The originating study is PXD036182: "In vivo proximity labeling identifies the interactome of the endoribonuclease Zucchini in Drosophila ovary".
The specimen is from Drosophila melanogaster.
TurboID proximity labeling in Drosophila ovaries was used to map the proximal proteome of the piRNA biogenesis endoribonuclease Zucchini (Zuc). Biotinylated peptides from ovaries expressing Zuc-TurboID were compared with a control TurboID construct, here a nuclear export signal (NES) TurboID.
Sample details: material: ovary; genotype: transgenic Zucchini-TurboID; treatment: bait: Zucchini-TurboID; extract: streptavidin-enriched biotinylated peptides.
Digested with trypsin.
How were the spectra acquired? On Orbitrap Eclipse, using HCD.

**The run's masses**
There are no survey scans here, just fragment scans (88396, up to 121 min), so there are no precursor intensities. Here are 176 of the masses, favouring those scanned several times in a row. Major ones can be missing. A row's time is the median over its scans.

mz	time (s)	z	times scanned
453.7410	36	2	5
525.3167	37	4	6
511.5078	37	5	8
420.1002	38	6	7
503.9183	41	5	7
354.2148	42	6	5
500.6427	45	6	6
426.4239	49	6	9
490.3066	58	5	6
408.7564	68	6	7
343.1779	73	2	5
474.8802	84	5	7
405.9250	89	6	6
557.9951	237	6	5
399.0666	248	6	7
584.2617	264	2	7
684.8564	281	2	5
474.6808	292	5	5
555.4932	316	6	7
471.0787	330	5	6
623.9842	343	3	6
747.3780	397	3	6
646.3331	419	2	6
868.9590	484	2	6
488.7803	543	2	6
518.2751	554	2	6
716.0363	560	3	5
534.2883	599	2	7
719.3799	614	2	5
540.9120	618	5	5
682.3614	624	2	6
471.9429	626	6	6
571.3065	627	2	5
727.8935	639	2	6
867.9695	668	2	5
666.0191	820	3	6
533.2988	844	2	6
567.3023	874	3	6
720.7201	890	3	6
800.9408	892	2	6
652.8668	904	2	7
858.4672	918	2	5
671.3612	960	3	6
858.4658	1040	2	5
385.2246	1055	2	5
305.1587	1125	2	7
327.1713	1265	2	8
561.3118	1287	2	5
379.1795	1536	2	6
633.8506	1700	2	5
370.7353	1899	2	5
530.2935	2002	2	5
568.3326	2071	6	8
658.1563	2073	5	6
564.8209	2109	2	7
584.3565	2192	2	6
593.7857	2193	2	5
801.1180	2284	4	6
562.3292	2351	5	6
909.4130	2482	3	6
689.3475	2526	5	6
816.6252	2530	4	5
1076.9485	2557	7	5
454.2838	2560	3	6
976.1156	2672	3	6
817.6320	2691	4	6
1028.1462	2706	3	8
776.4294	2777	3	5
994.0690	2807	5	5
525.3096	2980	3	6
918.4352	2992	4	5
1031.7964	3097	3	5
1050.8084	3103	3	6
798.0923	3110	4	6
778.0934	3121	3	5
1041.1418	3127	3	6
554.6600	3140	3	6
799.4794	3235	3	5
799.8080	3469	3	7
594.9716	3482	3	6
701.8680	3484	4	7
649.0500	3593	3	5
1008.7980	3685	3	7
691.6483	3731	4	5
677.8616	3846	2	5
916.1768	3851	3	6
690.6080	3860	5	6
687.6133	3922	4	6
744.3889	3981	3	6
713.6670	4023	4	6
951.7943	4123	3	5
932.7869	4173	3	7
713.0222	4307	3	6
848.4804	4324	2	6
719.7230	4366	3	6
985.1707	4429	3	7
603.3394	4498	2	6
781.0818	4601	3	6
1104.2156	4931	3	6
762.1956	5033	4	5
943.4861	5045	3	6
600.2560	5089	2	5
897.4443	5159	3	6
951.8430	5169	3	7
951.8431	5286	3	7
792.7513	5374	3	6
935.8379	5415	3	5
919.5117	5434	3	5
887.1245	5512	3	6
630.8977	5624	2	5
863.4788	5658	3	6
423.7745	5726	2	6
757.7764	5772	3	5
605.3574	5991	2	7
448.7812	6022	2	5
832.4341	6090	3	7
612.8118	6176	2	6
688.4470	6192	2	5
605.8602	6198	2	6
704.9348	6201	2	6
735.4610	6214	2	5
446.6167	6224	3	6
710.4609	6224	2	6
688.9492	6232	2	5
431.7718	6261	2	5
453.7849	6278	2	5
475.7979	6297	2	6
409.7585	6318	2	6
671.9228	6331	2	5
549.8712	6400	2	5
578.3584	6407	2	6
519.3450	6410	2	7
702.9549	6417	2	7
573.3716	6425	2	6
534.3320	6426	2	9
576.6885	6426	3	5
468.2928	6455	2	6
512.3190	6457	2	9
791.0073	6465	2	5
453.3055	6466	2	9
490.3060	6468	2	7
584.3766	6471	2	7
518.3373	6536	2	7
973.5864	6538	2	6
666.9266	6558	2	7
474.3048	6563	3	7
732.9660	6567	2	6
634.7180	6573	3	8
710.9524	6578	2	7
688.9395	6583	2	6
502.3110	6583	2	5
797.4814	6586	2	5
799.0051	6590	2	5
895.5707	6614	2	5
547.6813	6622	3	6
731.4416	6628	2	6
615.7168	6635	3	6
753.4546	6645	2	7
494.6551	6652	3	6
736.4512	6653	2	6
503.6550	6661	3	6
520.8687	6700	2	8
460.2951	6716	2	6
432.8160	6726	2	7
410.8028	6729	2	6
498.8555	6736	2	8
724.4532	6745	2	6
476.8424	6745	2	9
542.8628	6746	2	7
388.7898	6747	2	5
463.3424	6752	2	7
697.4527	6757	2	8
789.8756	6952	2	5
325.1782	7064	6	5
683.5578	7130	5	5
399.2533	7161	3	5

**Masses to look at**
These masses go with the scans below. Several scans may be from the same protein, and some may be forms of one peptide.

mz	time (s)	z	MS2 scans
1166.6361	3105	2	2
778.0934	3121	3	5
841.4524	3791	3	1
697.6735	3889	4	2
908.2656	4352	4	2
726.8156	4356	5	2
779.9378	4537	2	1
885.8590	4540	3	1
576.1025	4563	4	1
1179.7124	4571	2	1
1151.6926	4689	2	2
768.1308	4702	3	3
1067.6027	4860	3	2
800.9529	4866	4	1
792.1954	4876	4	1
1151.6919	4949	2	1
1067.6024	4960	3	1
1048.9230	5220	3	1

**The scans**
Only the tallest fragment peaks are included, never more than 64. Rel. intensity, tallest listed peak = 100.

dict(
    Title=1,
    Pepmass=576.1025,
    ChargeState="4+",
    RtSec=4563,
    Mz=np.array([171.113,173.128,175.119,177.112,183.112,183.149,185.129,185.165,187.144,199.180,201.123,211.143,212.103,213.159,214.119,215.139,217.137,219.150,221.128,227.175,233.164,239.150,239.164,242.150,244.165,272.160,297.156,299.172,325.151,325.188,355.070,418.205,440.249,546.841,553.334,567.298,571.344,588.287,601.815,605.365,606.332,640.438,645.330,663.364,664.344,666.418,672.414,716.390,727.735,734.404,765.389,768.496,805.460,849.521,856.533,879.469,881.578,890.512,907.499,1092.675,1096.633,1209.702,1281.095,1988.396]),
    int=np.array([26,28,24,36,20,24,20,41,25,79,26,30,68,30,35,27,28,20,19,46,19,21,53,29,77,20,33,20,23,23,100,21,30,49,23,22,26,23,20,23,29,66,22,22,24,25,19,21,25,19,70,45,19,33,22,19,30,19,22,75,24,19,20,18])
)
Peak annotations: a2 (199.18) | internal GGV (214.12) | b2 (227.18) | y2 (244.17) | internal QAV (299.17) | internal LPN (325.19) | y10++ (546.84) | b6-H2O (553.33) | b6 (571.34) | y6 (640.44) | b7-H2O (666.42) | y7 (768.50) | y8 (881.58) | y10 (1092.68) | b12 (1096.63)
Proposed peptide: LLSGVTIAQGGVLPNIQAVLLPK (0.90)

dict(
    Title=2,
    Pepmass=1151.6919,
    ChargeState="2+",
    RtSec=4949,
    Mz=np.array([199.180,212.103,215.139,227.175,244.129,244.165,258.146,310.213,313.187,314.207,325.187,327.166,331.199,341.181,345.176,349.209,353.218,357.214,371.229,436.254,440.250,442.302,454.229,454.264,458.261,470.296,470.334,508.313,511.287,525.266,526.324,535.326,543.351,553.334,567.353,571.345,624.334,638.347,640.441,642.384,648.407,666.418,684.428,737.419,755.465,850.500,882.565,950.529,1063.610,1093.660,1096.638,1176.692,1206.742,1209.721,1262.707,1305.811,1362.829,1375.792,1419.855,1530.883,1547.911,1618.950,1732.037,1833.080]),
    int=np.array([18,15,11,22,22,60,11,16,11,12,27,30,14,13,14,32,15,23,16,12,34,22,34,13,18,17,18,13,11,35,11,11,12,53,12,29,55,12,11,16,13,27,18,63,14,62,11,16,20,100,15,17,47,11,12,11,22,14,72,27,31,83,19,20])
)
Against scan 1, the neutral mass is about 0.99 Da heavier. Shared peaks include that scan's b2, b6, b12, y2 and y6. Moved by the same mass: scan 1's y8 to 882.57, y10 to 1093.66.
Peak annotations: a2 (199.18) | internal PN (212.10) | internal TI (215.14) | b2 (227.18) | internal SGV (244.13) | y2 (244.17) | internal LSG (258.15) | internal VLP (310.21) | internal IAQ (313.19) | b3 (314.21) | internal LPN (325.19) | internal SGVT (345.18) | b4-H2O (353.22) | internal LSGV (357.21) | b4 (371.23) | a5 (442.30) | internal PNIQ[+0.9840] (454.23) | b5 (470.30) | y4 (470.33) | internal PNIQ[+0.9840]A (525.27) | a6 (543.35) | b6-H2O (553.33) | b6 (571.35) | internal PNIQ[+0.9840]AV (624.33) | y6 (640.44) | b7-H2O (666.42) | b7 (684.43) | b8 (755.47) | y8 (882.57) | y10 (1093.66) | b12 (1096.64) | y11 (1206.74) | b13 (1209.72) | y12 (1305.81) | y13 (1362.83) | y14 (1419.86) | y15-NH3 (1530.88) | y15 (1547.91) | y16 (1618.95) | y17 (1732.04)
Proposed peptide: LLSGVTIAQGGVLPNIQ[+0.9840]AVLLPK (0.95)

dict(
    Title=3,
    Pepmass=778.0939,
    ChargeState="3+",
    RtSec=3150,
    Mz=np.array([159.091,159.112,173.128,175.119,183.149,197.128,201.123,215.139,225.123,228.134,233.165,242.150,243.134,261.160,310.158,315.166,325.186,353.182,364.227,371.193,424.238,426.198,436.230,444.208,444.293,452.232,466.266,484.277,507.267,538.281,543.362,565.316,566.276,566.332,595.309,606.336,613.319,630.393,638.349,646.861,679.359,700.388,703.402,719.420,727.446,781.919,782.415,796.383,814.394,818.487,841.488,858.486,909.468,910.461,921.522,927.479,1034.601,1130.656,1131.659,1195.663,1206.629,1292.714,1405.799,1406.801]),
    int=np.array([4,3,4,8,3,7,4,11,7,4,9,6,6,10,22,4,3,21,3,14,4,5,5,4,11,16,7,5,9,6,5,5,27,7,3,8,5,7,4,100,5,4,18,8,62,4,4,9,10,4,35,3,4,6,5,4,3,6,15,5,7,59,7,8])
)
Peak annotations: internal SI-CO (173.13) | y1 (175.12) | internal SI (201.12) | a2 (215.14) | b2-H2O (225.12) | internal IQ (242.15) | b2 (243.13) | internal NSI (315.17) | b3-H2O (353.18) | y7++ (364.23) | b3 (371.19) | internal PK[+226.0776]-CO (424.24) | internal LENS (444.21) | y4 (444.29) | internal PK[+226.0776] (452.23) | b4-H2O (466.27) | b4 (484.28) | y5 (543.36) | internal LPK[+226.0776] (565.32) | internal PK[+226.0776]N (566.28) | b5-H2O (595.31) | b5 (613.32) | y6 (630.39) | y10-NH3++ (638.35) | y10++ (646.86) | internal LPK[+226.0776]N (679.36) | y11++ (703.40) | y7 (727.45) | b7-H2O (796.38) | b7 (814.39) | y8 (841.49) | b8-H2O (909.47) | b8 (927.48) | y9 (1195.66) | y10 (1292.71) | y11 (1405.80) | y11 iso1 (1406.80)
Proposed peptide: EIQLENSILPK[+226.0776]NPSVGLVR (0.90)

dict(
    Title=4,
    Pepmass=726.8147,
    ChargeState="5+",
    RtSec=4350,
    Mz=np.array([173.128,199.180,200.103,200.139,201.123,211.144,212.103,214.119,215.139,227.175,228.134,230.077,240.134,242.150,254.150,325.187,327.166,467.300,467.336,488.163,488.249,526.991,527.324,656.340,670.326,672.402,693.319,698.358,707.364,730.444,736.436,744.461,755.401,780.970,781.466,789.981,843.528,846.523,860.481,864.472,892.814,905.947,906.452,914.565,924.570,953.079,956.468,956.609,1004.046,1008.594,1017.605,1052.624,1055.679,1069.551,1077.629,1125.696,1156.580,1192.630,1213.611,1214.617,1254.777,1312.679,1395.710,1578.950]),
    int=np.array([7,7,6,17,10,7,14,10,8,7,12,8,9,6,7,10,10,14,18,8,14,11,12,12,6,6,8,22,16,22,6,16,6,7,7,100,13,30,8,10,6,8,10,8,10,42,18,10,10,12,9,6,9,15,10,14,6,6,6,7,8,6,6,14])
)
Peak annotations: internal LS-CO (173.13) | internal LL-CO (199.18) | internal AQ (200.10) | internal LN-CO (200.14) | internal LS (201.12) | internal LP (211.14) | internal PN (212.10) | internal GGV (214.12) | internal TI (215.14) | internal LL (227.18) | internal LN (228.13) | b2 (230.08) | internal IQ (242.15) | internal LPN (325.19) | internal LPKK (467.34) | b4 (488.16) | y14+++ (526.99) | y14+++ iso1 (527.32) | b13-H2O++ (698.36) | b13++ (707.36) | y6 (730.44) | y14-H2O++ (780.97) | y14-NH3++ (781.47) | y14++ (789.98) | y7 (843.53) | y15++ (846.52) | y17++ (924.57) | y18++ (953.08) | b8 (956.47) | y8 (956.61) | y19-NH3++ (1008.59) | y20++ (1052.62) | y9 (1055.68) | b9 (1069.55) | b10 (1156.58) | b11 (1213.61) | b11 iso1 (1214.62) | y11 (1254.78) | b12 (1312.68) | b13-H2O (1395.71) | y14 (1578.95)
Proposed peptide: NDEELNKLLSGVTIAQGGVLPNIQAVLLPKKTEK (0.99)

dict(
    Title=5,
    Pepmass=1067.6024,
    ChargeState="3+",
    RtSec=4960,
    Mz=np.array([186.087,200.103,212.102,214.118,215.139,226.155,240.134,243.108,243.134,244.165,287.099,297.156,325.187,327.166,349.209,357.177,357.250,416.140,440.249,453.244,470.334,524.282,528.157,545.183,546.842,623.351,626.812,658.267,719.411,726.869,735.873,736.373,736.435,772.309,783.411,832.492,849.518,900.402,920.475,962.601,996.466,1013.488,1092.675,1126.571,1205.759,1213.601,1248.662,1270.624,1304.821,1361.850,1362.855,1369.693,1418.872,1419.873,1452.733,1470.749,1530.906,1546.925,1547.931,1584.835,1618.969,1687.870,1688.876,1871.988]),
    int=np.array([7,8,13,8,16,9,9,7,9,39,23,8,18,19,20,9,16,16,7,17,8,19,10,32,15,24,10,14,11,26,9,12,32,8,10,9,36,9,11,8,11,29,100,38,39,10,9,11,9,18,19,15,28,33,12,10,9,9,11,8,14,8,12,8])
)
Against scan 1, this peptide measures about 899.40 Da heavier. The peaks in common include scan 1's y2, y10 and y10++. Shifted by that mass: that scan's b2 to 1126.57 (b9 here), b6 to 1470.75 (b13 here).
Peak annotations: internal QG (186.09) | internal AQ (200.10) | internal PN (212.10) | internal GGV (214.12) | internal TI (215.14) | y2-H2O (226.16) | internal QGG (243.11) | internal EL (243.13) | y2 (244.17) | b2 (287.10) | internal LPN (325.19) | internal ELN (357.18) | y3 (357.25) | b3 (416.14) | internal PNIQ (453.24) | y4 (470.33) | internal PNIQA (524.28) | b4-NH3 (528.16) | b4 (545.18) | y10++ (546.84) | internal PNIQAV (623.35) | b11-H2O++ (626.81) | b5 (658.27) | b13-H2O++ (726.87) | b13++ (735.87) | b13++ iso1 (736.37) | b6 (772.31) | b14-H2O++ (783.41) | b7 (900.40) | b17++ (920.48) | b8-NH3 (996.47) | b8 (1013.49) | y10 (1092.68) | b9 (1126.57) | y11 (1205.76) | b10 (1213.60) | b11 (1270.62) | y12 (1304.82) | y13 (1361.85) | y13 iso1 (1362.86) | b12 (1369.69) | y14 (1418.87) | y14 iso1 (1419.87) | b13-H2O (1452.73) | b13 (1470.75) | y15 (1546.93) | y15 iso1 (1547.93)
Proposed peptide: [+57.0215]-NDEELNKLLSGVTIAQGGVLPNIQAVLLPK (0.65)

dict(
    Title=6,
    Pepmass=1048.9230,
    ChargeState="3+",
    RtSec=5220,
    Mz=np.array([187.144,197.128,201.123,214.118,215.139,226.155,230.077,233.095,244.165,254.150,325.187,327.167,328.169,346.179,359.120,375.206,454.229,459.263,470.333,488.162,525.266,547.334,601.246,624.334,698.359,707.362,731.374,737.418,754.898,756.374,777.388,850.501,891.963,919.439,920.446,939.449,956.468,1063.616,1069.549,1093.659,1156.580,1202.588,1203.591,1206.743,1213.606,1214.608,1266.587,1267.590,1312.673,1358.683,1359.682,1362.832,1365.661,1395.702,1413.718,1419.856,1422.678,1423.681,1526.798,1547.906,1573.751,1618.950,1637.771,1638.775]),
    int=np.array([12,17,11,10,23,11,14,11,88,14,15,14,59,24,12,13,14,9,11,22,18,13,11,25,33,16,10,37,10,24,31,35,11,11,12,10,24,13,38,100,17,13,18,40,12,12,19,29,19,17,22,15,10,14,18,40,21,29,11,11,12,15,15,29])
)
Against scan 2, this peptide measures about 842.38 Da heavier. Recurring here: scan 2's y2, y4, y10, y11, y13, y14, y15 and y16. Shifted by that mass: scan 2's b2 to 1069.55 (b9 here), b3 to 1156.58 (b10 here), b4 to 1213.61 (b11 here), b5 to 1312.67 (b12 here), b6 to 1413.72 (b13 here).
Peak annotations: internal TI-CO (187.14) | internal TI-H2O (197.13) | internal LS (201.12) | internal GGV (214.12) | internal TI (215.14) | y2-H2O (226.16) | b2 (230.08) | y2 (244.17) | b3 (359.12) | internal PN[+0.9840]IQ (454.23) | y4 (470.33) | b4 (488.16) | internal PN[+0.9840]IQA (525.27) | y10++ (547.33) | b5 (601.25) | internal PN[+0.9840]IQAV (624.33) | b13-H2O++ (698.36) | b13++ (707.36) | b14-H2O++ (754.90) | b17++ (891.96) | b8-NH3 (939.45) | b8 (956.47) | b9 (1069.55) | y10 (1093.66) | b10 (1156.58) | y11 (1206.74) | b11 (1213.61) | b11 iso1 (1214.61) | b12 (1312.67) | y13 (1362.83) | b13-H2O (1395.70) | b13 (1413.72) | y14 (1419.86) | b14 (1526.80) | y15 (1547.91) | y16 (1618.95)
Proposed peptide: NDEELNKLLSGVTIAQGGVLPN[+0.9840]IQAVLLPK (0.55); else NDEELNKLLSGVTIAQGGVLPNIQ[+0.9840]AVLLPK (0.40)
The fragments leave the site open.

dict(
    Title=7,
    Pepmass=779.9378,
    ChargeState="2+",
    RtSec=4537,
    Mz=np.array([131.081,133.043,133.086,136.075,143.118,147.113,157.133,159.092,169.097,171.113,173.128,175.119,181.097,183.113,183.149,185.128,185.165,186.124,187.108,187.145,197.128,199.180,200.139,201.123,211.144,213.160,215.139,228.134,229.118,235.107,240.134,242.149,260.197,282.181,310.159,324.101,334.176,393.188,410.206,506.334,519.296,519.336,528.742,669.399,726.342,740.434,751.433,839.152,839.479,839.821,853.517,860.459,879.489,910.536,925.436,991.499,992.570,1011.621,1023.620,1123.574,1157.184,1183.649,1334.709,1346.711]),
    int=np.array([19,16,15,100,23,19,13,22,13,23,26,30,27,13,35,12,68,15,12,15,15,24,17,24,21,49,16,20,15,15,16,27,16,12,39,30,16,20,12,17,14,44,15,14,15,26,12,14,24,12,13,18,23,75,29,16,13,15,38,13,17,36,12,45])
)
Peak annotations: C(cam) immonium (133.04) | Y immonium (136.08) | y1 (147.11) | a2 (185.17) | b2 (213.16) | internal GLA (242.15) | y2 (260.20) | internal YFV (410.21) | y4 (506.33) | y5 (669.40) | y6 (740.43) | y7 (853.52) | y8 (910.54) | y9 (1023.62) | y10 (1183.65) | y11 (1346.71)
Proposed peptide: IVYC[+57.0215]LGLAYFVLK (0.99)

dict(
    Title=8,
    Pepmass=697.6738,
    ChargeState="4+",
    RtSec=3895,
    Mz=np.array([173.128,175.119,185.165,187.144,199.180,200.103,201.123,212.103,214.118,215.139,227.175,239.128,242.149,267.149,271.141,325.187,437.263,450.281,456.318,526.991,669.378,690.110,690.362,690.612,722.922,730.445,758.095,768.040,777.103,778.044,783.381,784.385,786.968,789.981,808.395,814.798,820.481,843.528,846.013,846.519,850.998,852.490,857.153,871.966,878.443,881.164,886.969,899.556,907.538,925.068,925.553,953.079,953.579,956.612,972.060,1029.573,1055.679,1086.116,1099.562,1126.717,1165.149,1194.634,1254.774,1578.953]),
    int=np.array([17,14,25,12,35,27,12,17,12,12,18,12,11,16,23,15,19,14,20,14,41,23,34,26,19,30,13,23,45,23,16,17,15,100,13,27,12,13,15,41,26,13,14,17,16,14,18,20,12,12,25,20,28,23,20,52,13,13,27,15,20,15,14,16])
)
Relative to scan 1, this peptide measures about 486.29 Da heavier. Recurring here: that scan's b2. Shifted by that mass, divided by the ion's charge: scan 1's y2 to 730.45 (y6 here), y6 to 1126.72 (y10 here), y7 to 1254.77 (y11 here), y10 to 1578.95 (y14 here), y10++ to 789.98 (y14++ here).
Peak annotations: a2 (199.18) | internal GGV (214.12) | b2 (227.18) | internal LPN (325.19) | y14+++ (526.99) | y6 (730.45) | y14++ (789.98) | y7 (843.53) | y15++ (846.52) | y18++ (953.08) | y18++ iso1 (953.58) | y8 (956.61) | y9 (1055.68) | y10 (1126.72) | y11 (1254.77) | y14 (1578.95)
Proposed peptide: LLSGVTIAQGGVLPNIQAVLLPKKTEK (0.90)

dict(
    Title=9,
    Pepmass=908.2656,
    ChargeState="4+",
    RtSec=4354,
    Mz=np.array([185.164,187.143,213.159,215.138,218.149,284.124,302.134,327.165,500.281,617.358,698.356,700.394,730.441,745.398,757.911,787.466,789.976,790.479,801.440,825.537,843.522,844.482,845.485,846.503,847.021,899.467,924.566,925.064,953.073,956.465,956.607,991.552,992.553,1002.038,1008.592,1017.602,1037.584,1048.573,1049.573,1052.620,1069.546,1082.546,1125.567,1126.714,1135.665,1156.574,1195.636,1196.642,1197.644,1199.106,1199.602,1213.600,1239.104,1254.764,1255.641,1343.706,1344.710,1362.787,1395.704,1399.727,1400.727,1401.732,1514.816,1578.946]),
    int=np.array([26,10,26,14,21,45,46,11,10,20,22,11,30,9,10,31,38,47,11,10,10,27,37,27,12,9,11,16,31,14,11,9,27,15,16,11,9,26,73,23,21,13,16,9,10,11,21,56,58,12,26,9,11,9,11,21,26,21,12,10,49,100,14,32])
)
The same neutral mass as scan 4, at another charge and at about the same time. Recurring here: scan 4's y7, y8, y11, y14, y14++, y17++, y18++ and y20++.
Peak annotations: b13-H2O++ (698.36) | y6 (730.44) | y14++ (789.98) | y14++ iso1 (790.48) | y7 (843.52) | y17++ (924.57) | y17++ iso1 (925.06) | y18++ (953.07) | b8 (956.47) | y8 (956.61) | y19-NH3++ (1008.59) | y20++ (1052.62) | b9 (1069.55) | y10 (1126.71) | b10 (1156.57) | b11 (1213.60) | y11 (1254.76) | b13-H2O (1395.70) | y14 (1578.95)
Proposed peptide: NDEELNKLLSGVTIAQGGVLPNIQAVLLPKKTEK (0.90)
Looks chimeric with: DSVIGFFGFGGISQAIAK (2+, m/z 907.48): y2 (218.15) | b3 (302.13) | y6 (617.36) | y8 (787.47) | y9 (844.48) | y10 (991.55) | y11 (1048.57) | y12 (1195.64) | y14 (1399.73)

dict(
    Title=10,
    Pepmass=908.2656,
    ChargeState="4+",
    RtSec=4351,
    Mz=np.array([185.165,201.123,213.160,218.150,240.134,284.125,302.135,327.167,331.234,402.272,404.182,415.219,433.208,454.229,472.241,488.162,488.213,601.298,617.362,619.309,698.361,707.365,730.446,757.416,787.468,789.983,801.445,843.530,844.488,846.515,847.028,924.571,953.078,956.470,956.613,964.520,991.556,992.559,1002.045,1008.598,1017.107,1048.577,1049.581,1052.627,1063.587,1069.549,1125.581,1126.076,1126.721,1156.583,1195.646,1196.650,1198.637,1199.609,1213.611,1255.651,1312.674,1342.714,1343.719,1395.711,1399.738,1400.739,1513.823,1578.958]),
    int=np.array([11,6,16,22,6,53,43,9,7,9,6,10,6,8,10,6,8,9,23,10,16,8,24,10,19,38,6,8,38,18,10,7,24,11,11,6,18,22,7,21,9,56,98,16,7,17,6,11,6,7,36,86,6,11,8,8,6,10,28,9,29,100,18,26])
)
Same precursor as scan 9 and at about the same time. The peaks in common include scan 9's y7, y8, y10, y14, y14++, y17++, y18++ and y20++.
Peak annotations: b4 (488.16) | b13-H2O++ (698.36) | b13++ (707.37) | y6 (730.45) | y14++ (789.98) | y7 (843.53) | y17++ (924.57) | y18++ (953.08) | b8 (956.47) | y8 (956.61) | y19-NH3++ (1008.60) | y19++ (1017.11) | y20++ (1052.63) | b9 (1069.55) | y10 (1126.72) | b10 (1156.58) | b11 (1213.61) | b12 (1312.67) | b13-H2O (1395.71) | y14 (1578.96)
Proposed peptide: NDEELNKLLSGVTIAQGGVLPNIQAVLLPKKTEK (0.99)
Looks chimeric with: DSVIGFFGFGGISQAIAK (2+, m/z 907.48): y2 (218.15) | b3 (302.14) | y3 (331.23) | y4 (402.27) | b4 (415.22) | b5 (472.24) | y6 (617.36) | b6 (619.31) | y8 (787.47) | y9 (844.49) | y10 (991.56) | y11 (1048.58) | y12 (1195.65) | y13 (1342.71) | y14 (1399.74)

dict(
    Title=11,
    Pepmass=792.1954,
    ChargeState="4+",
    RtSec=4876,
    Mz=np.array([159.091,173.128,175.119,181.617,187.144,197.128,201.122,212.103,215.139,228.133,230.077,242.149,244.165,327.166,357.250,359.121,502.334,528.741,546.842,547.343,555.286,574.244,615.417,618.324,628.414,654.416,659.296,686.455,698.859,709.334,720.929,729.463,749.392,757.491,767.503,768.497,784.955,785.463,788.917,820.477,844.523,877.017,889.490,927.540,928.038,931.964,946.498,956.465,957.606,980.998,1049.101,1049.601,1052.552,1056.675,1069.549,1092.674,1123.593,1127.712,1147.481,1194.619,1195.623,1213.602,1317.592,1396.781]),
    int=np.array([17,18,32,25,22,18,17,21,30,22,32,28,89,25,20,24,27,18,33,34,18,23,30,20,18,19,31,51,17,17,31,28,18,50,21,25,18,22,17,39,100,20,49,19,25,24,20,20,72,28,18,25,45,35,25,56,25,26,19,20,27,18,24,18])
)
Peak annotations: -
Proposed peptide: unidentified

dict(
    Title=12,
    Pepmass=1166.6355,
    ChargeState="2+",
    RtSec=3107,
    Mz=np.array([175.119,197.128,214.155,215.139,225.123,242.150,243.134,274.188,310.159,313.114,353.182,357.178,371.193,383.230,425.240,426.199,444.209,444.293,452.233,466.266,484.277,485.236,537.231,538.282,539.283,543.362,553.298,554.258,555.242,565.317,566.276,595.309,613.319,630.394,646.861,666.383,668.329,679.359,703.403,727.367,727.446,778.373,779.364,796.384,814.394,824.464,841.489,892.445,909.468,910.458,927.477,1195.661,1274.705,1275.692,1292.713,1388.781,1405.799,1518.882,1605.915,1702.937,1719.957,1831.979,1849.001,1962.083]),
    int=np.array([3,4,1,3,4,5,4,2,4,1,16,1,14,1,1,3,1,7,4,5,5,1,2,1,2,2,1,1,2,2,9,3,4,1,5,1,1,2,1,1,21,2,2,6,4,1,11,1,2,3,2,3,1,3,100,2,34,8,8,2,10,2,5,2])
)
The same neutral mass as scan 3, at another charge. Shared peaks include scan 3's y6, y7, y8, y9, y10, y10++, y11 and y11++.
Peak annotations: y1 (175.12) | internal IQ-CO (214.16) | a2 (215.14) | b2-H2O (225.12) | internal IQ (242.15) | b2 (243.13) | y2 (274.19) | b3-H2O (353.18) | internal LEN (357.18) | b3 (371.19) | internal LENS (444.21) | y4 (444.29) | internal PK[+226.0776] (452.23) | b4-H2O (466.27) | b4 (484.28) | internal QLEN (485.24) | y5 (543.36) | internal LPK[+226.0776] (565.32) | internal PK[+226.0776]N (566.28) | b5-H2O (595.31) | b5 (613.32) | y6 (630.39) | y10++ (646.86) | internal LPK[+226.0776]N (679.36) | y11++ (703.40) | b6 (727.37) | y7 (727.45) | b7-H2O (796.38) | b7 (814.39) | y8-NH3 (824.46) | y8 (841.49) | b8-H2O (909.47) | b8-NH3 (910.46) | b8 (927.48) | y9 (1195.66) | y10-H2O (1274.71) | y10-NH3 (1275.69) | y10 (1292.71) | y11-NH3 (1388.78) | y11 (1405.80) | y12 (1518.88) | y13 (1605.92) | y14-NH3 (1702.94) | y14 (1719.96) | y15-NH3 (1831.98) | y15 (1849.00) | y16 (1962.08)
Proposed peptide: EIQLENSILPK[+226.0776]NPSVGLVR (0.90)

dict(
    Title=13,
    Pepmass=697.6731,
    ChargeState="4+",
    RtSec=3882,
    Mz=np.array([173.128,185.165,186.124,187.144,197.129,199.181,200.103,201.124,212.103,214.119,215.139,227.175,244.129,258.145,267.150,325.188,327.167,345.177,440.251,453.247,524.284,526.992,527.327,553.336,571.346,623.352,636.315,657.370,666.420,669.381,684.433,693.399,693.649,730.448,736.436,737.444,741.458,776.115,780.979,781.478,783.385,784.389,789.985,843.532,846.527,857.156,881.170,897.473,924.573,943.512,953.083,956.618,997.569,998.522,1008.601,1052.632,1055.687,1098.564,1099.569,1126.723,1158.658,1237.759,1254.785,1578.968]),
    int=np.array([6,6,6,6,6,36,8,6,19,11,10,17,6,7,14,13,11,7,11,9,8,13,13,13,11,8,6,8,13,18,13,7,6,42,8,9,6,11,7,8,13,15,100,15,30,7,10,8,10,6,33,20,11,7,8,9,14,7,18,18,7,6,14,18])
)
The same precursor as scan 8 and at about the same time. Recurring here: scan 8's y9, y10, y11, y14, y14++, y14+++, y15++ and y18++.
Peak annotations: internal LS-CO (173.13) | internal TI-CO (187.14) | internal TI-H2O (197.13) | a2 (199.18) | internal AQ (200.10) | internal LS (201.12) | internal PN (212.10) | internal GGV (214.12) | internal TI (215.14) | b2 (227.18) | internal SGV (244.13) | y2-H2O (258.15) | internal LPN (325.19) | internal SGVT (345.18) | internal PNIQ (453.25) | internal PNIQA (524.28) | y14+++ (526.99) | y14+++ iso1 (527.33) | b6-H2O (553.34) | b6 (571.35) | internal PNIQAV (623.35) | b7-H2O (666.42) | b7 (684.43) | y6 (730.45) | y13++ (741.46) | y14-H2O++ (780.98) | y14-NH3++ (781.48) | y14++ (789.99) | y7 (843.53) | y15++ (846.53) | y17++ (924.57) | y18++ (953.08) | y8 (956.62) | b11 (997.57) | y19-NH3++ (1008.60) | y20++ (1052.63) | y9 (1055.69) | y10 (1126.72) | y11 (1254.79) | y14 (1578.97)
Proposed peptide: LLSGVTIAQGGVLPNIQAVLLPKKTEK (0.99)

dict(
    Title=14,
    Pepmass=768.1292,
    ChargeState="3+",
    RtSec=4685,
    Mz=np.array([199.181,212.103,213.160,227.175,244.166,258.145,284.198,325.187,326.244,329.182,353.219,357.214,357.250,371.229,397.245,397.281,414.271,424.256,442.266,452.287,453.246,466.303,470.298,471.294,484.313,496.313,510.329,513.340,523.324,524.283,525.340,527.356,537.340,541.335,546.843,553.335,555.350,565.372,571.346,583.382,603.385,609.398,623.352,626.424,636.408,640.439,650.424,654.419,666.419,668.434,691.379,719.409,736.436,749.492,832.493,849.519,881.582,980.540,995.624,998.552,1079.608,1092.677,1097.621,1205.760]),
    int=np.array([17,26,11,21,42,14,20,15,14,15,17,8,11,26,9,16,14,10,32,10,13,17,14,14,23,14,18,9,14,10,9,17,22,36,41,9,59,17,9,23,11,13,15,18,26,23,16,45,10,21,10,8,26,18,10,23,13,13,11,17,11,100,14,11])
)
The same neutral mass as scan 2, in a different charge state, but 4 min earlier. A modification may sit on another residue here, which would move the fragments between the two sites. Recurring here: that scan's b2, b4, b5, b6, y2 and y6.
Peak annotations: a2 (199.18) | b2 (227.18) | y2 (244.17) | internal LSG (258.15) | internal AVL (284.20) | internal LPN (325.19) | internal VLL (326.24) | b4-H2O (353.22) | internal LSGV (357.21) | y3 (357.25) | b4 (371.23) | internal AVLL (397.28) | internal VLPN (424.26) | b5-H2O (452.29) | internal PNIQ (453.25) | b5 (470.30) | internal PNIQA (524.28) | y10++ (546.84) | b6-H2O (553.34) | b6 (571.35) | y11++ (603.39) | internal PNIQAV (623.35) | y6 (640.44) | b7-H2O (666.42) | y8 (881.58) | b11-H2O (980.54) | y9 (995.62) | b11 (998.55) | b12-H2O (1079.61) | y10 (1092.68) | b12 (1097.62) | y11 (1205.76)
Proposed peptide: LLSGVTIAQ[+0.9840]GGVLPNIQAVLLPK (0.90)

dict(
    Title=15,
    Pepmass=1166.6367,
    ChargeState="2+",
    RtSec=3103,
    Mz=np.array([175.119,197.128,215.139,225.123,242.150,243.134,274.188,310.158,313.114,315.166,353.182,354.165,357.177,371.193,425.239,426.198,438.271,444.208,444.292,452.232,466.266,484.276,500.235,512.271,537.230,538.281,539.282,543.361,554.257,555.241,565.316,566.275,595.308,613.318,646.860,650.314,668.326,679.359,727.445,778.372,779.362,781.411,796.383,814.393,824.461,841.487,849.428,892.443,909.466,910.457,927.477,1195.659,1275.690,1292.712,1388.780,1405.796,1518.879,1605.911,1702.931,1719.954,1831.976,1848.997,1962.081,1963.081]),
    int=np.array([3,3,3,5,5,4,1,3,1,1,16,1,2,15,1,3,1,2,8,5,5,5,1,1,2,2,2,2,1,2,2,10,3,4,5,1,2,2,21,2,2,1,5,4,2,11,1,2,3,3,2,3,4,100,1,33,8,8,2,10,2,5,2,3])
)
The same neutral mass as scan 3, in a different charge state. Shared peaks include scan 3's y4, y5, y7, y8, y9, y10, y10++ and y11.
Peak annotations: y1 (175.12) | a2 (215.14) | b2-H2O (225.12) | internal IQ (242.15) | b2 (243.13) | y2 (274.19) | internal NSI (315.17) | b3-H2O (353.18) | b3-NH3 (354.17) | internal LEN (357.18) | b3 (371.19) | internal LENS (444.21) | y4 (444.29) | internal PK[+226.0776] (452.23) | b4-H2O (466.27) | b4 (484.28) | y5 (543.36) | internal LPK[+226.0776] (565.32) | internal PK[+226.0776]N (566.28) | b5-H2O (595.31) | b5 (613.32) | y10++ (646.86) | internal LPK[+226.0776]N (679.36) | y7 (727.45) | b7-H2O (796.38) | b7 (814.39) | y8-NH3 (824.46) | y8 (841.49) | internal PK[+226.0776]NPSV (849.43) | b8-H2O (909.47) | b8-NH3 (910.46) | b8 (927.48) | y9 (1195.66) | y10-NH3 (1275.69) | y10 (1292.71) | y11-NH3 (1388.78) | y11 (1405.80) | y12 (1518.88) | y13 (1605.91) | y14-NH3 (1702.93) | y14 (1719.95) | y15-NH3 (1831.98) | y15 (1849.00) | y16 (1962.08) | y16 iso1 (1963.08)
Proposed peptide: EIQLENSILPK[+226.0776]NPSVGLVR (0.90)

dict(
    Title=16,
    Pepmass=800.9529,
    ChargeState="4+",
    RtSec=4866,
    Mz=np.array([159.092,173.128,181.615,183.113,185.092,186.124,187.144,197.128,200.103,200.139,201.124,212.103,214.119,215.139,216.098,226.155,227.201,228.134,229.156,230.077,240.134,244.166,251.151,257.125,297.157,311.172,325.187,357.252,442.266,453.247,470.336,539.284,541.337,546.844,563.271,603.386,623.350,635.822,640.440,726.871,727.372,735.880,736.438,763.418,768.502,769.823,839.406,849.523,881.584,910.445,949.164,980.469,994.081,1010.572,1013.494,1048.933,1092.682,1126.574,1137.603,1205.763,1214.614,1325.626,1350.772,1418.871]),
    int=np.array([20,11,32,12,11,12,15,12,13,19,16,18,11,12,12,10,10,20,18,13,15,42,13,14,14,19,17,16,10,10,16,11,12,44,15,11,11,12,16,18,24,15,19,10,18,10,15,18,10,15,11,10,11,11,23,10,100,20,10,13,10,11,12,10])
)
Peak annotations: internal LS-CO (173.13) | internal LS-H2O (183.11) | internal TI-CO (187.14) | internal TI-H2O (197.13) | internal AQ (200.10) | internal LN-CO (200.14) | internal LS (201.12) | internal PN (212.10) | internal GGV (214.12) | internal TI (215.14) | y2-H2O (226.16) | internal LN (228.13) | b2 (230.08) | y2 (244.17) | internal AQG (257.13) | internal LPN (325.19) | y3 (357.25) | internal PNIQ (453.25) | y4 (470.34) | y10++ (546.84) | y11++ (603.39) | internal PNIQAV (623.35) | b11++ (635.82) | y6 (640.44) | b13-H2O++ (726.87) | b13-NH3++ (727.37) | b13++ (735.88) | y7 (768.50) | y8 (881.58) | b8 (1013.49) | y10 (1092.68) | b9 (1126.57) | y11 (1205.76) | y14 (1418.87)
Proposed peptide: NDEELNK[+57.0215]LLSGVTIAQGGVLPNIQAVLLPK (0.25)

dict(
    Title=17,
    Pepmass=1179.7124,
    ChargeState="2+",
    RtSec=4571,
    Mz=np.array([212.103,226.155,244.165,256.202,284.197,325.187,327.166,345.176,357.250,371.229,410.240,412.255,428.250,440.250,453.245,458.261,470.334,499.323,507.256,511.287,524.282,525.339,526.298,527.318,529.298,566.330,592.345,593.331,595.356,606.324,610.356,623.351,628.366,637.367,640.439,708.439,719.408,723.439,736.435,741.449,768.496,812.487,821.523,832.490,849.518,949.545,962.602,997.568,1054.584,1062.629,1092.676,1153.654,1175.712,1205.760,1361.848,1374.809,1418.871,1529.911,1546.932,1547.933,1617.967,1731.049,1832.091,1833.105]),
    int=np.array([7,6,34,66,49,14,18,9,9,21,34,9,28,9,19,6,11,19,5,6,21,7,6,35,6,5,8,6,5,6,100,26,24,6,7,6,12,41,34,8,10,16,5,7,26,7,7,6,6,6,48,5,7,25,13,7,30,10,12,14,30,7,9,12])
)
Compared with scan 1, the neutral mass is about 57.03 Da heavier. The peaks in common include scan 1's y2, y6, y7 and y10. Moved by the same mass: scan 1's b2 to 284.20, b6 to 628.37, b12 to 1153.65.
Peak annotations: internal PN (212.10) | y2-H2O (226.16) | y2 (244.17) | a2 (256.20) | b2 (284.20) | internal LPN (325.19) | internal SGVT (345.18) | y3 (357.25) | b3 (371.23) | b4-H2O (410.24) | internal IQAV (412.26) | b4 (428.25) | internal PNIQ (453.25) | y4 (470.33) | a5 (499.32) | internal PNIQA (524.28) | b5 (527.32) | b6-H2O (610.36) | internal PNIQAV (623.35) | b6 (628.37) | y6 (640.44) | b7-H2O (723.44) | b7 (741.45) | y7 (768.50) | b8 (812.49) | b10 (997.57) | b11 (1054.58) | y10 (1092.68) | b12 (1153.65) | y11 (1205.76) | y13 (1361.85) | y14 (1418.87) | y15-NH3 (1529.91) | y15 (1546.93) | y15 iso1 (1547.93) | y16 (1617.97) | y17 (1731.05) | y18 (1832.09) | y18 iso1 (1833.11)
Proposed peptide: [+57.0215]-LLSGVTIAQGGVLPNIQAVLLPK (0.75)

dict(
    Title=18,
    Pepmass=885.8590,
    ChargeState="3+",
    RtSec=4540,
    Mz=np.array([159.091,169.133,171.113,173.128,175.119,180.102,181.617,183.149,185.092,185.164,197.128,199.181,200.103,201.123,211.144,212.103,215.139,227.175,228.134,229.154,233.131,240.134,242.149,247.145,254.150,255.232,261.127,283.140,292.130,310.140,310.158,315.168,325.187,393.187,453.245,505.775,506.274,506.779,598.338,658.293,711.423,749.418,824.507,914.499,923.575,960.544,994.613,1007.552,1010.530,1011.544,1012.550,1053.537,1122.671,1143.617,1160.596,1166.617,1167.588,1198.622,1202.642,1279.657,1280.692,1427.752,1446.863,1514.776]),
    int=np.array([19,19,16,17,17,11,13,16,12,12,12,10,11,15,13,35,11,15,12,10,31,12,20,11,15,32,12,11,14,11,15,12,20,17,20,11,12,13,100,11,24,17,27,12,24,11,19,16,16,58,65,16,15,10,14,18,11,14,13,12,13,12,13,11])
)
Peak annotations: a2 (199.18) | b2 (227.18) | internal LPN (325.19) | internal PNIQ (453.25) | y3 (598.34) | y4 (711.42) | y5 (824.51) | y6 (923.58) | y7 (994.61) | y8 (1122.67) | y11 (1446.86)
Proposed peptide: LLSGVTIAQGGVLPNIQAVLLPKK[+226.0776] (0.25); else LLSGVTIAQGGVLPNIQAVLLPK[+226.0776]K (0.15)
The fragments leave the site open.

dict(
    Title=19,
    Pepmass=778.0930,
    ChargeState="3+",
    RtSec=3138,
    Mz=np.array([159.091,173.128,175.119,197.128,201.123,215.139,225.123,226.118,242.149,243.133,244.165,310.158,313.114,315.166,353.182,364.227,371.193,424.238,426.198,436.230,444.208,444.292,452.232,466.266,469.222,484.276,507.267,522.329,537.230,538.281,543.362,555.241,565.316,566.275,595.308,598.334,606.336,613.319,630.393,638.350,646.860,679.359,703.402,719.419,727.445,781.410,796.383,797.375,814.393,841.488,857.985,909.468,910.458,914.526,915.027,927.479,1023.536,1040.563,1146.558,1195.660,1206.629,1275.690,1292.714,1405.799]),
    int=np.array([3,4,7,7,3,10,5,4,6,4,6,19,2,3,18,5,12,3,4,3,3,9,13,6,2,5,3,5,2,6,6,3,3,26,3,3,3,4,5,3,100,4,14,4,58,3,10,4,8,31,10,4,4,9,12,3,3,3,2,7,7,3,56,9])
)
The same neutral mass as scan 12, in a different charge state. Shared peaks include that scan's y6, y7, y8, y9, y10, y10++, y11 and y11++.
Peak annotations: internal SI-CO (173.13) | y1 (175.12) | internal SI (201.12) | a2 (215.14) | b2-H2O (225.12) | internal IQ (242.15) | b2 (243.13) | internal NSI (315.17) | b3-H2O (353.18) | y7++ (364.23) | b3 (371.19) | internal PK[+226.0776]-CO (424.24) | internal LENS (444.21) | y4 (444.29) | internal PK[+226.0776] (452.23) | b4-H2O (466.27) | internal K[+226.0776]N (469.22) | b4 (484.28) | y5 (543.36) | internal LPK[+226.0776] (565.32) | internal PK[+226.0776]N (566.28) | b5-H2O (595.31) | y9++ (598.33) | b5 (613.32) | y6 (630.39) | y10-NH3++ (638.35) | y10++ (646.86) | internal LPK[+226.0776]N (679.36) | y11++ (703.40) | y7 (727.45) | b7-H2O (796.38) | b7 (814.39) | y8 (841.49) | b8-H2O (909.47) | b8-NH3 (910.46) | b8 (927.48) | b9-NH3 (1023.54) | b9 (1040.56) | y9 (1195.66) | y10-NH3 (1275.69) | y10 (1292.71) | y11 (1405.80)
Proposed peptide: EIQLENSILPK[+226.0776]NPSVGLVR (0.90)

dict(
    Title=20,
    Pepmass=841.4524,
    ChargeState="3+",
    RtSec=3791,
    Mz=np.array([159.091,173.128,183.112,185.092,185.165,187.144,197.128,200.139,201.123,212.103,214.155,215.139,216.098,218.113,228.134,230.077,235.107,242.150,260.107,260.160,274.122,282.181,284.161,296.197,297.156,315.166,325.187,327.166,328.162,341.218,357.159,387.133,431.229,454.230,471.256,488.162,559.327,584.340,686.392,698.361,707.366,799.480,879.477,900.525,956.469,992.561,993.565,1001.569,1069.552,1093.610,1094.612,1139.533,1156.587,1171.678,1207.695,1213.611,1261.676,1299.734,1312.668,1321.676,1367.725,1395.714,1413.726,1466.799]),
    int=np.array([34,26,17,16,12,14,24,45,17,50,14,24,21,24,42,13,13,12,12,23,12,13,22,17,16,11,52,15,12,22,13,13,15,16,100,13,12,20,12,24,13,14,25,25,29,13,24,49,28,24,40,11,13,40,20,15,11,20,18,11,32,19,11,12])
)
Relative to scan 9, this peptide measures about 1107.70 Da lighter. Recurring here: that scan's b8, b9, b10 and b11. Moved by the same mass: that scan's y14 to 471.26 (y4 here).
Peak annotations: b2 (230.08) | y2-H2O (242.15) | y2 (260.16) | internal LPN (325.19) | y4-NH3 (454.23) | y4 (471.26) | b4 (488.16) | y5 (584.34) | b13-H2O++ (698.36) | b13++ (707.37) | b8 (956.47) | b9 (1069.55) | b10 (1156.59) | b11 (1213.61) | p++ (1261.68) | b12 (1312.67) | b13-H2O (1395.71) | b13 (1413.73)
Proposed peptide: NDEELNKLLSGVTIAQGGVLPNIQ (0.90)

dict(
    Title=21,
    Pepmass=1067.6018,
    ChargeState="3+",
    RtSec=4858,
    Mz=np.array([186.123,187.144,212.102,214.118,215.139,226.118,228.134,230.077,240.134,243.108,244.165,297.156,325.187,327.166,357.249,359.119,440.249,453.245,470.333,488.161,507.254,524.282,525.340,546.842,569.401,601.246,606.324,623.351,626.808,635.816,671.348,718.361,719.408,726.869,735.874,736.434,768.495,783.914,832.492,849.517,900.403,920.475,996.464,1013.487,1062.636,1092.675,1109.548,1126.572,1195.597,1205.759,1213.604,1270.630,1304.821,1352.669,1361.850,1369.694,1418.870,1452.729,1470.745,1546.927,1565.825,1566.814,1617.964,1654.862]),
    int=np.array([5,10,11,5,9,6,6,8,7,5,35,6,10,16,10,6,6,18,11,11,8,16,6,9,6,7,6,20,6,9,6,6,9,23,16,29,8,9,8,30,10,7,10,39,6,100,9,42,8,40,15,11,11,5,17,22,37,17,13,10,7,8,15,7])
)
Against scan 1, the neutral mass is about 899.40 Da heavier. Shared peaks include that scan's y2, y7, y10 and y10++. Shifted by that mass: that scan's b2 to 1126.57 (b9 here), b6 to 1470.75 (b13 here).
Peak annotations: internal TI-CO (187.14) | internal PN (212.10) | internal GGV (214.12) | internal TI (215.14) | internal LN (228.13) | b2 (230.08) | internal QGG (243.11) | y2 (244.17) | internal LPN (325.19) | y3 (357.25) | b3 (359.12) | internal PNIQ (453.25) | y4 (470.33) | b4 (488.16) | internal PNIQA (524.28) | y10++ (546.84) | y5 (569.40) | b5 (601.25) | internal PNIQAV (623.35) | b11-H2O++ (626.81) | b11++ (635.82) | b13-H2O++ (726.87) | b13++ (735.87) | y7 (768.50) | b7 (900.40) | b17++ (920.48) | b8-NH3 (996.46) | b8 (1013.49) | y10 (1092.68) | b9-NH3 (1109.55) | b9 (1126.57) | b10-H2O (1195.60) | y11 (1205.76) | b10 (1213.60) | b11 (1270.63) | y12 (1304.82) | b12-NH3 (1352.67) | y13 (1361.85) | b12 (1369.69) | y14 (1418.87) | b13-H2O (1452.73) | b13 (1470.75) | y15 (1546.93) | b14-H2O (1565.83) | y16 (1617.96) | b15 (1654.86)
Proposed peptide: NDEELNK[+57.0215]LLSGVTIAQGGVLPNIQAVLLPK (0.75)

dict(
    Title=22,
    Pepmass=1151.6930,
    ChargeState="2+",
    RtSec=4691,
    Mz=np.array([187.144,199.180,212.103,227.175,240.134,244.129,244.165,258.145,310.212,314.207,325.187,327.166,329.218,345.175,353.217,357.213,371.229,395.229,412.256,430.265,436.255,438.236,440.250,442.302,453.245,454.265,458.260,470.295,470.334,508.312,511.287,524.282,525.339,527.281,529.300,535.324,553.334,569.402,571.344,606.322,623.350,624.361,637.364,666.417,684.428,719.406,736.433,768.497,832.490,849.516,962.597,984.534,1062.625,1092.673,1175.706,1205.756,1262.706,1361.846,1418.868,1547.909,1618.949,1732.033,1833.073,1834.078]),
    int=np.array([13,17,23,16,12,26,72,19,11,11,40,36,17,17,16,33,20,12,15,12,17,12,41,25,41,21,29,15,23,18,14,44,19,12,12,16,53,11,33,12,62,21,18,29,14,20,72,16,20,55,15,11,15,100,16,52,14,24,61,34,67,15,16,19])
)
The same precursor as scan 2, but 4 min earlier. A modification may sit on another residue here, which would move the fragments between the two sites. Recurring here: scan 2's b5, b6, b7, y2, y4, y15, y16 and y17.
Peak annotations: a2 (199.18) | internal PN (212.10) | b2 (227.18) | internal LSG-H2O (240.13) | internal SGV (244.13) | y2 (244.17) | internal LSG (258.15) | internal VLP (310.21) | b3 (314.21) | internal LPN (325.19) | internal SGVT (345.18) | b4-H2O (353.22) | internal LSGV (357.21) | b4 (371.23) | internal IQAV (412.26) | a5 (442.30) | internal PNIQ (453.25) | b5 (470.30) | y4 (470.33) | internal PNIQA (524.28) | b6-H2O (553.33) | y5 (569.40) | b6 (571.34) | internal PNIQAV (623.35) | b7-H2O (666.42) | b7 (684.43) | y7 (768.50) | y10 (1092.67) | y11 (1205.76) | y13 (1361.85) | y14 (1418.87) | y15 (1547.91) | y16 (1618.95) | y17 (1732.03)
Proposed peptide: LLSGVTIAQ[+0.9840]GGVLPNIQAVLLPK (0.99)

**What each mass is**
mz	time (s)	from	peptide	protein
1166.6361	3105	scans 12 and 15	EIQLENSILPK[+226.0776]NPSVGLVR	Tango11
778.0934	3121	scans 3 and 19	EIQLENSILPK[+226.0776]NPSVGLVR	Tango11
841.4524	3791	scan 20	NDEELNKLLSGVTIAQGGVLPNIQ	His2A
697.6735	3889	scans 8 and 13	LLSGVTIAQGGVLPNIQAVLLPKKTEK	His2A
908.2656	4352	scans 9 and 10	NDEELNKLLSGVTIAQGGVLPNIQAVLLPKKTEK	His2A
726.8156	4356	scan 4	NDEELNKLLSGVTIAQGGVLPNIQAVLLPKKTEK	His2A
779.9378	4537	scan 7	IVYC[+57.0215]LGLAYFVLK	Tango11
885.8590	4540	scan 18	LLSGVTIAQGGVLPNIQAVLLPKK[+226.0776] (only a guess)	His2A, if the peptide is right
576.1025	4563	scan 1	LLSGVTIAQGGVLPNIQAVLLPK	His2A
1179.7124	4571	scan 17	[+57.0215]-LLSGVTIAQGGVLPNIQAVLLPK (uncertain)	His2A, if the peptide is right
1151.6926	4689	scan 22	LLSGVTIAQ[+0.9840]GGVLPNIQAVLLPK	His2A
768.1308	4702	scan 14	LLSGVTIAQ[+0.9840]GGVLPNIQAVLLPK	His2A
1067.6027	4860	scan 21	NDEELNK[+57.0215]LLSGVTIAQGGVLPNIQAVLLPK (uncertain)	His2A, if the peptide is right
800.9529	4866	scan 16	NDEELNK[+57.0215]LLSGVTIAQGGVLPNIQAVLLPK (only a guess)	His2A, if the peptide is right
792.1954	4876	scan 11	unlabelled	-
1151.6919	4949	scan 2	LLSGVTIAQGGVLPNIQ[+0.9840]AVLLPK	His2A
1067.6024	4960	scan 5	[+57.0215]-NDEELNKLLSGVTIAQGGVLPNIQAVLLPK (uncertain)	His2A, if the peptide is right
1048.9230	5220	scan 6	NDEELNKLLSGVTIAQGGVLPN[+0.9840]IQAVLLPK (site uncertain)	His2A

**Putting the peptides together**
- Scans 1, 2, 4, 6, 8, 9, 10, 13, 14, 20 and 22: 5 peptides of Histone H2A (His2A, P84051). These scans cover residues 89-122 of its 124 residues. Scans 5, 16, 17, 18 and 21 may belong here too.
- Scans 3, 7, 12, 15 and 19: 2 peptides of Transport and Golgi organization protein 11 (Tango11, Q961C9). These scans cover residues 92-110 and 257-269 of its 277 residues.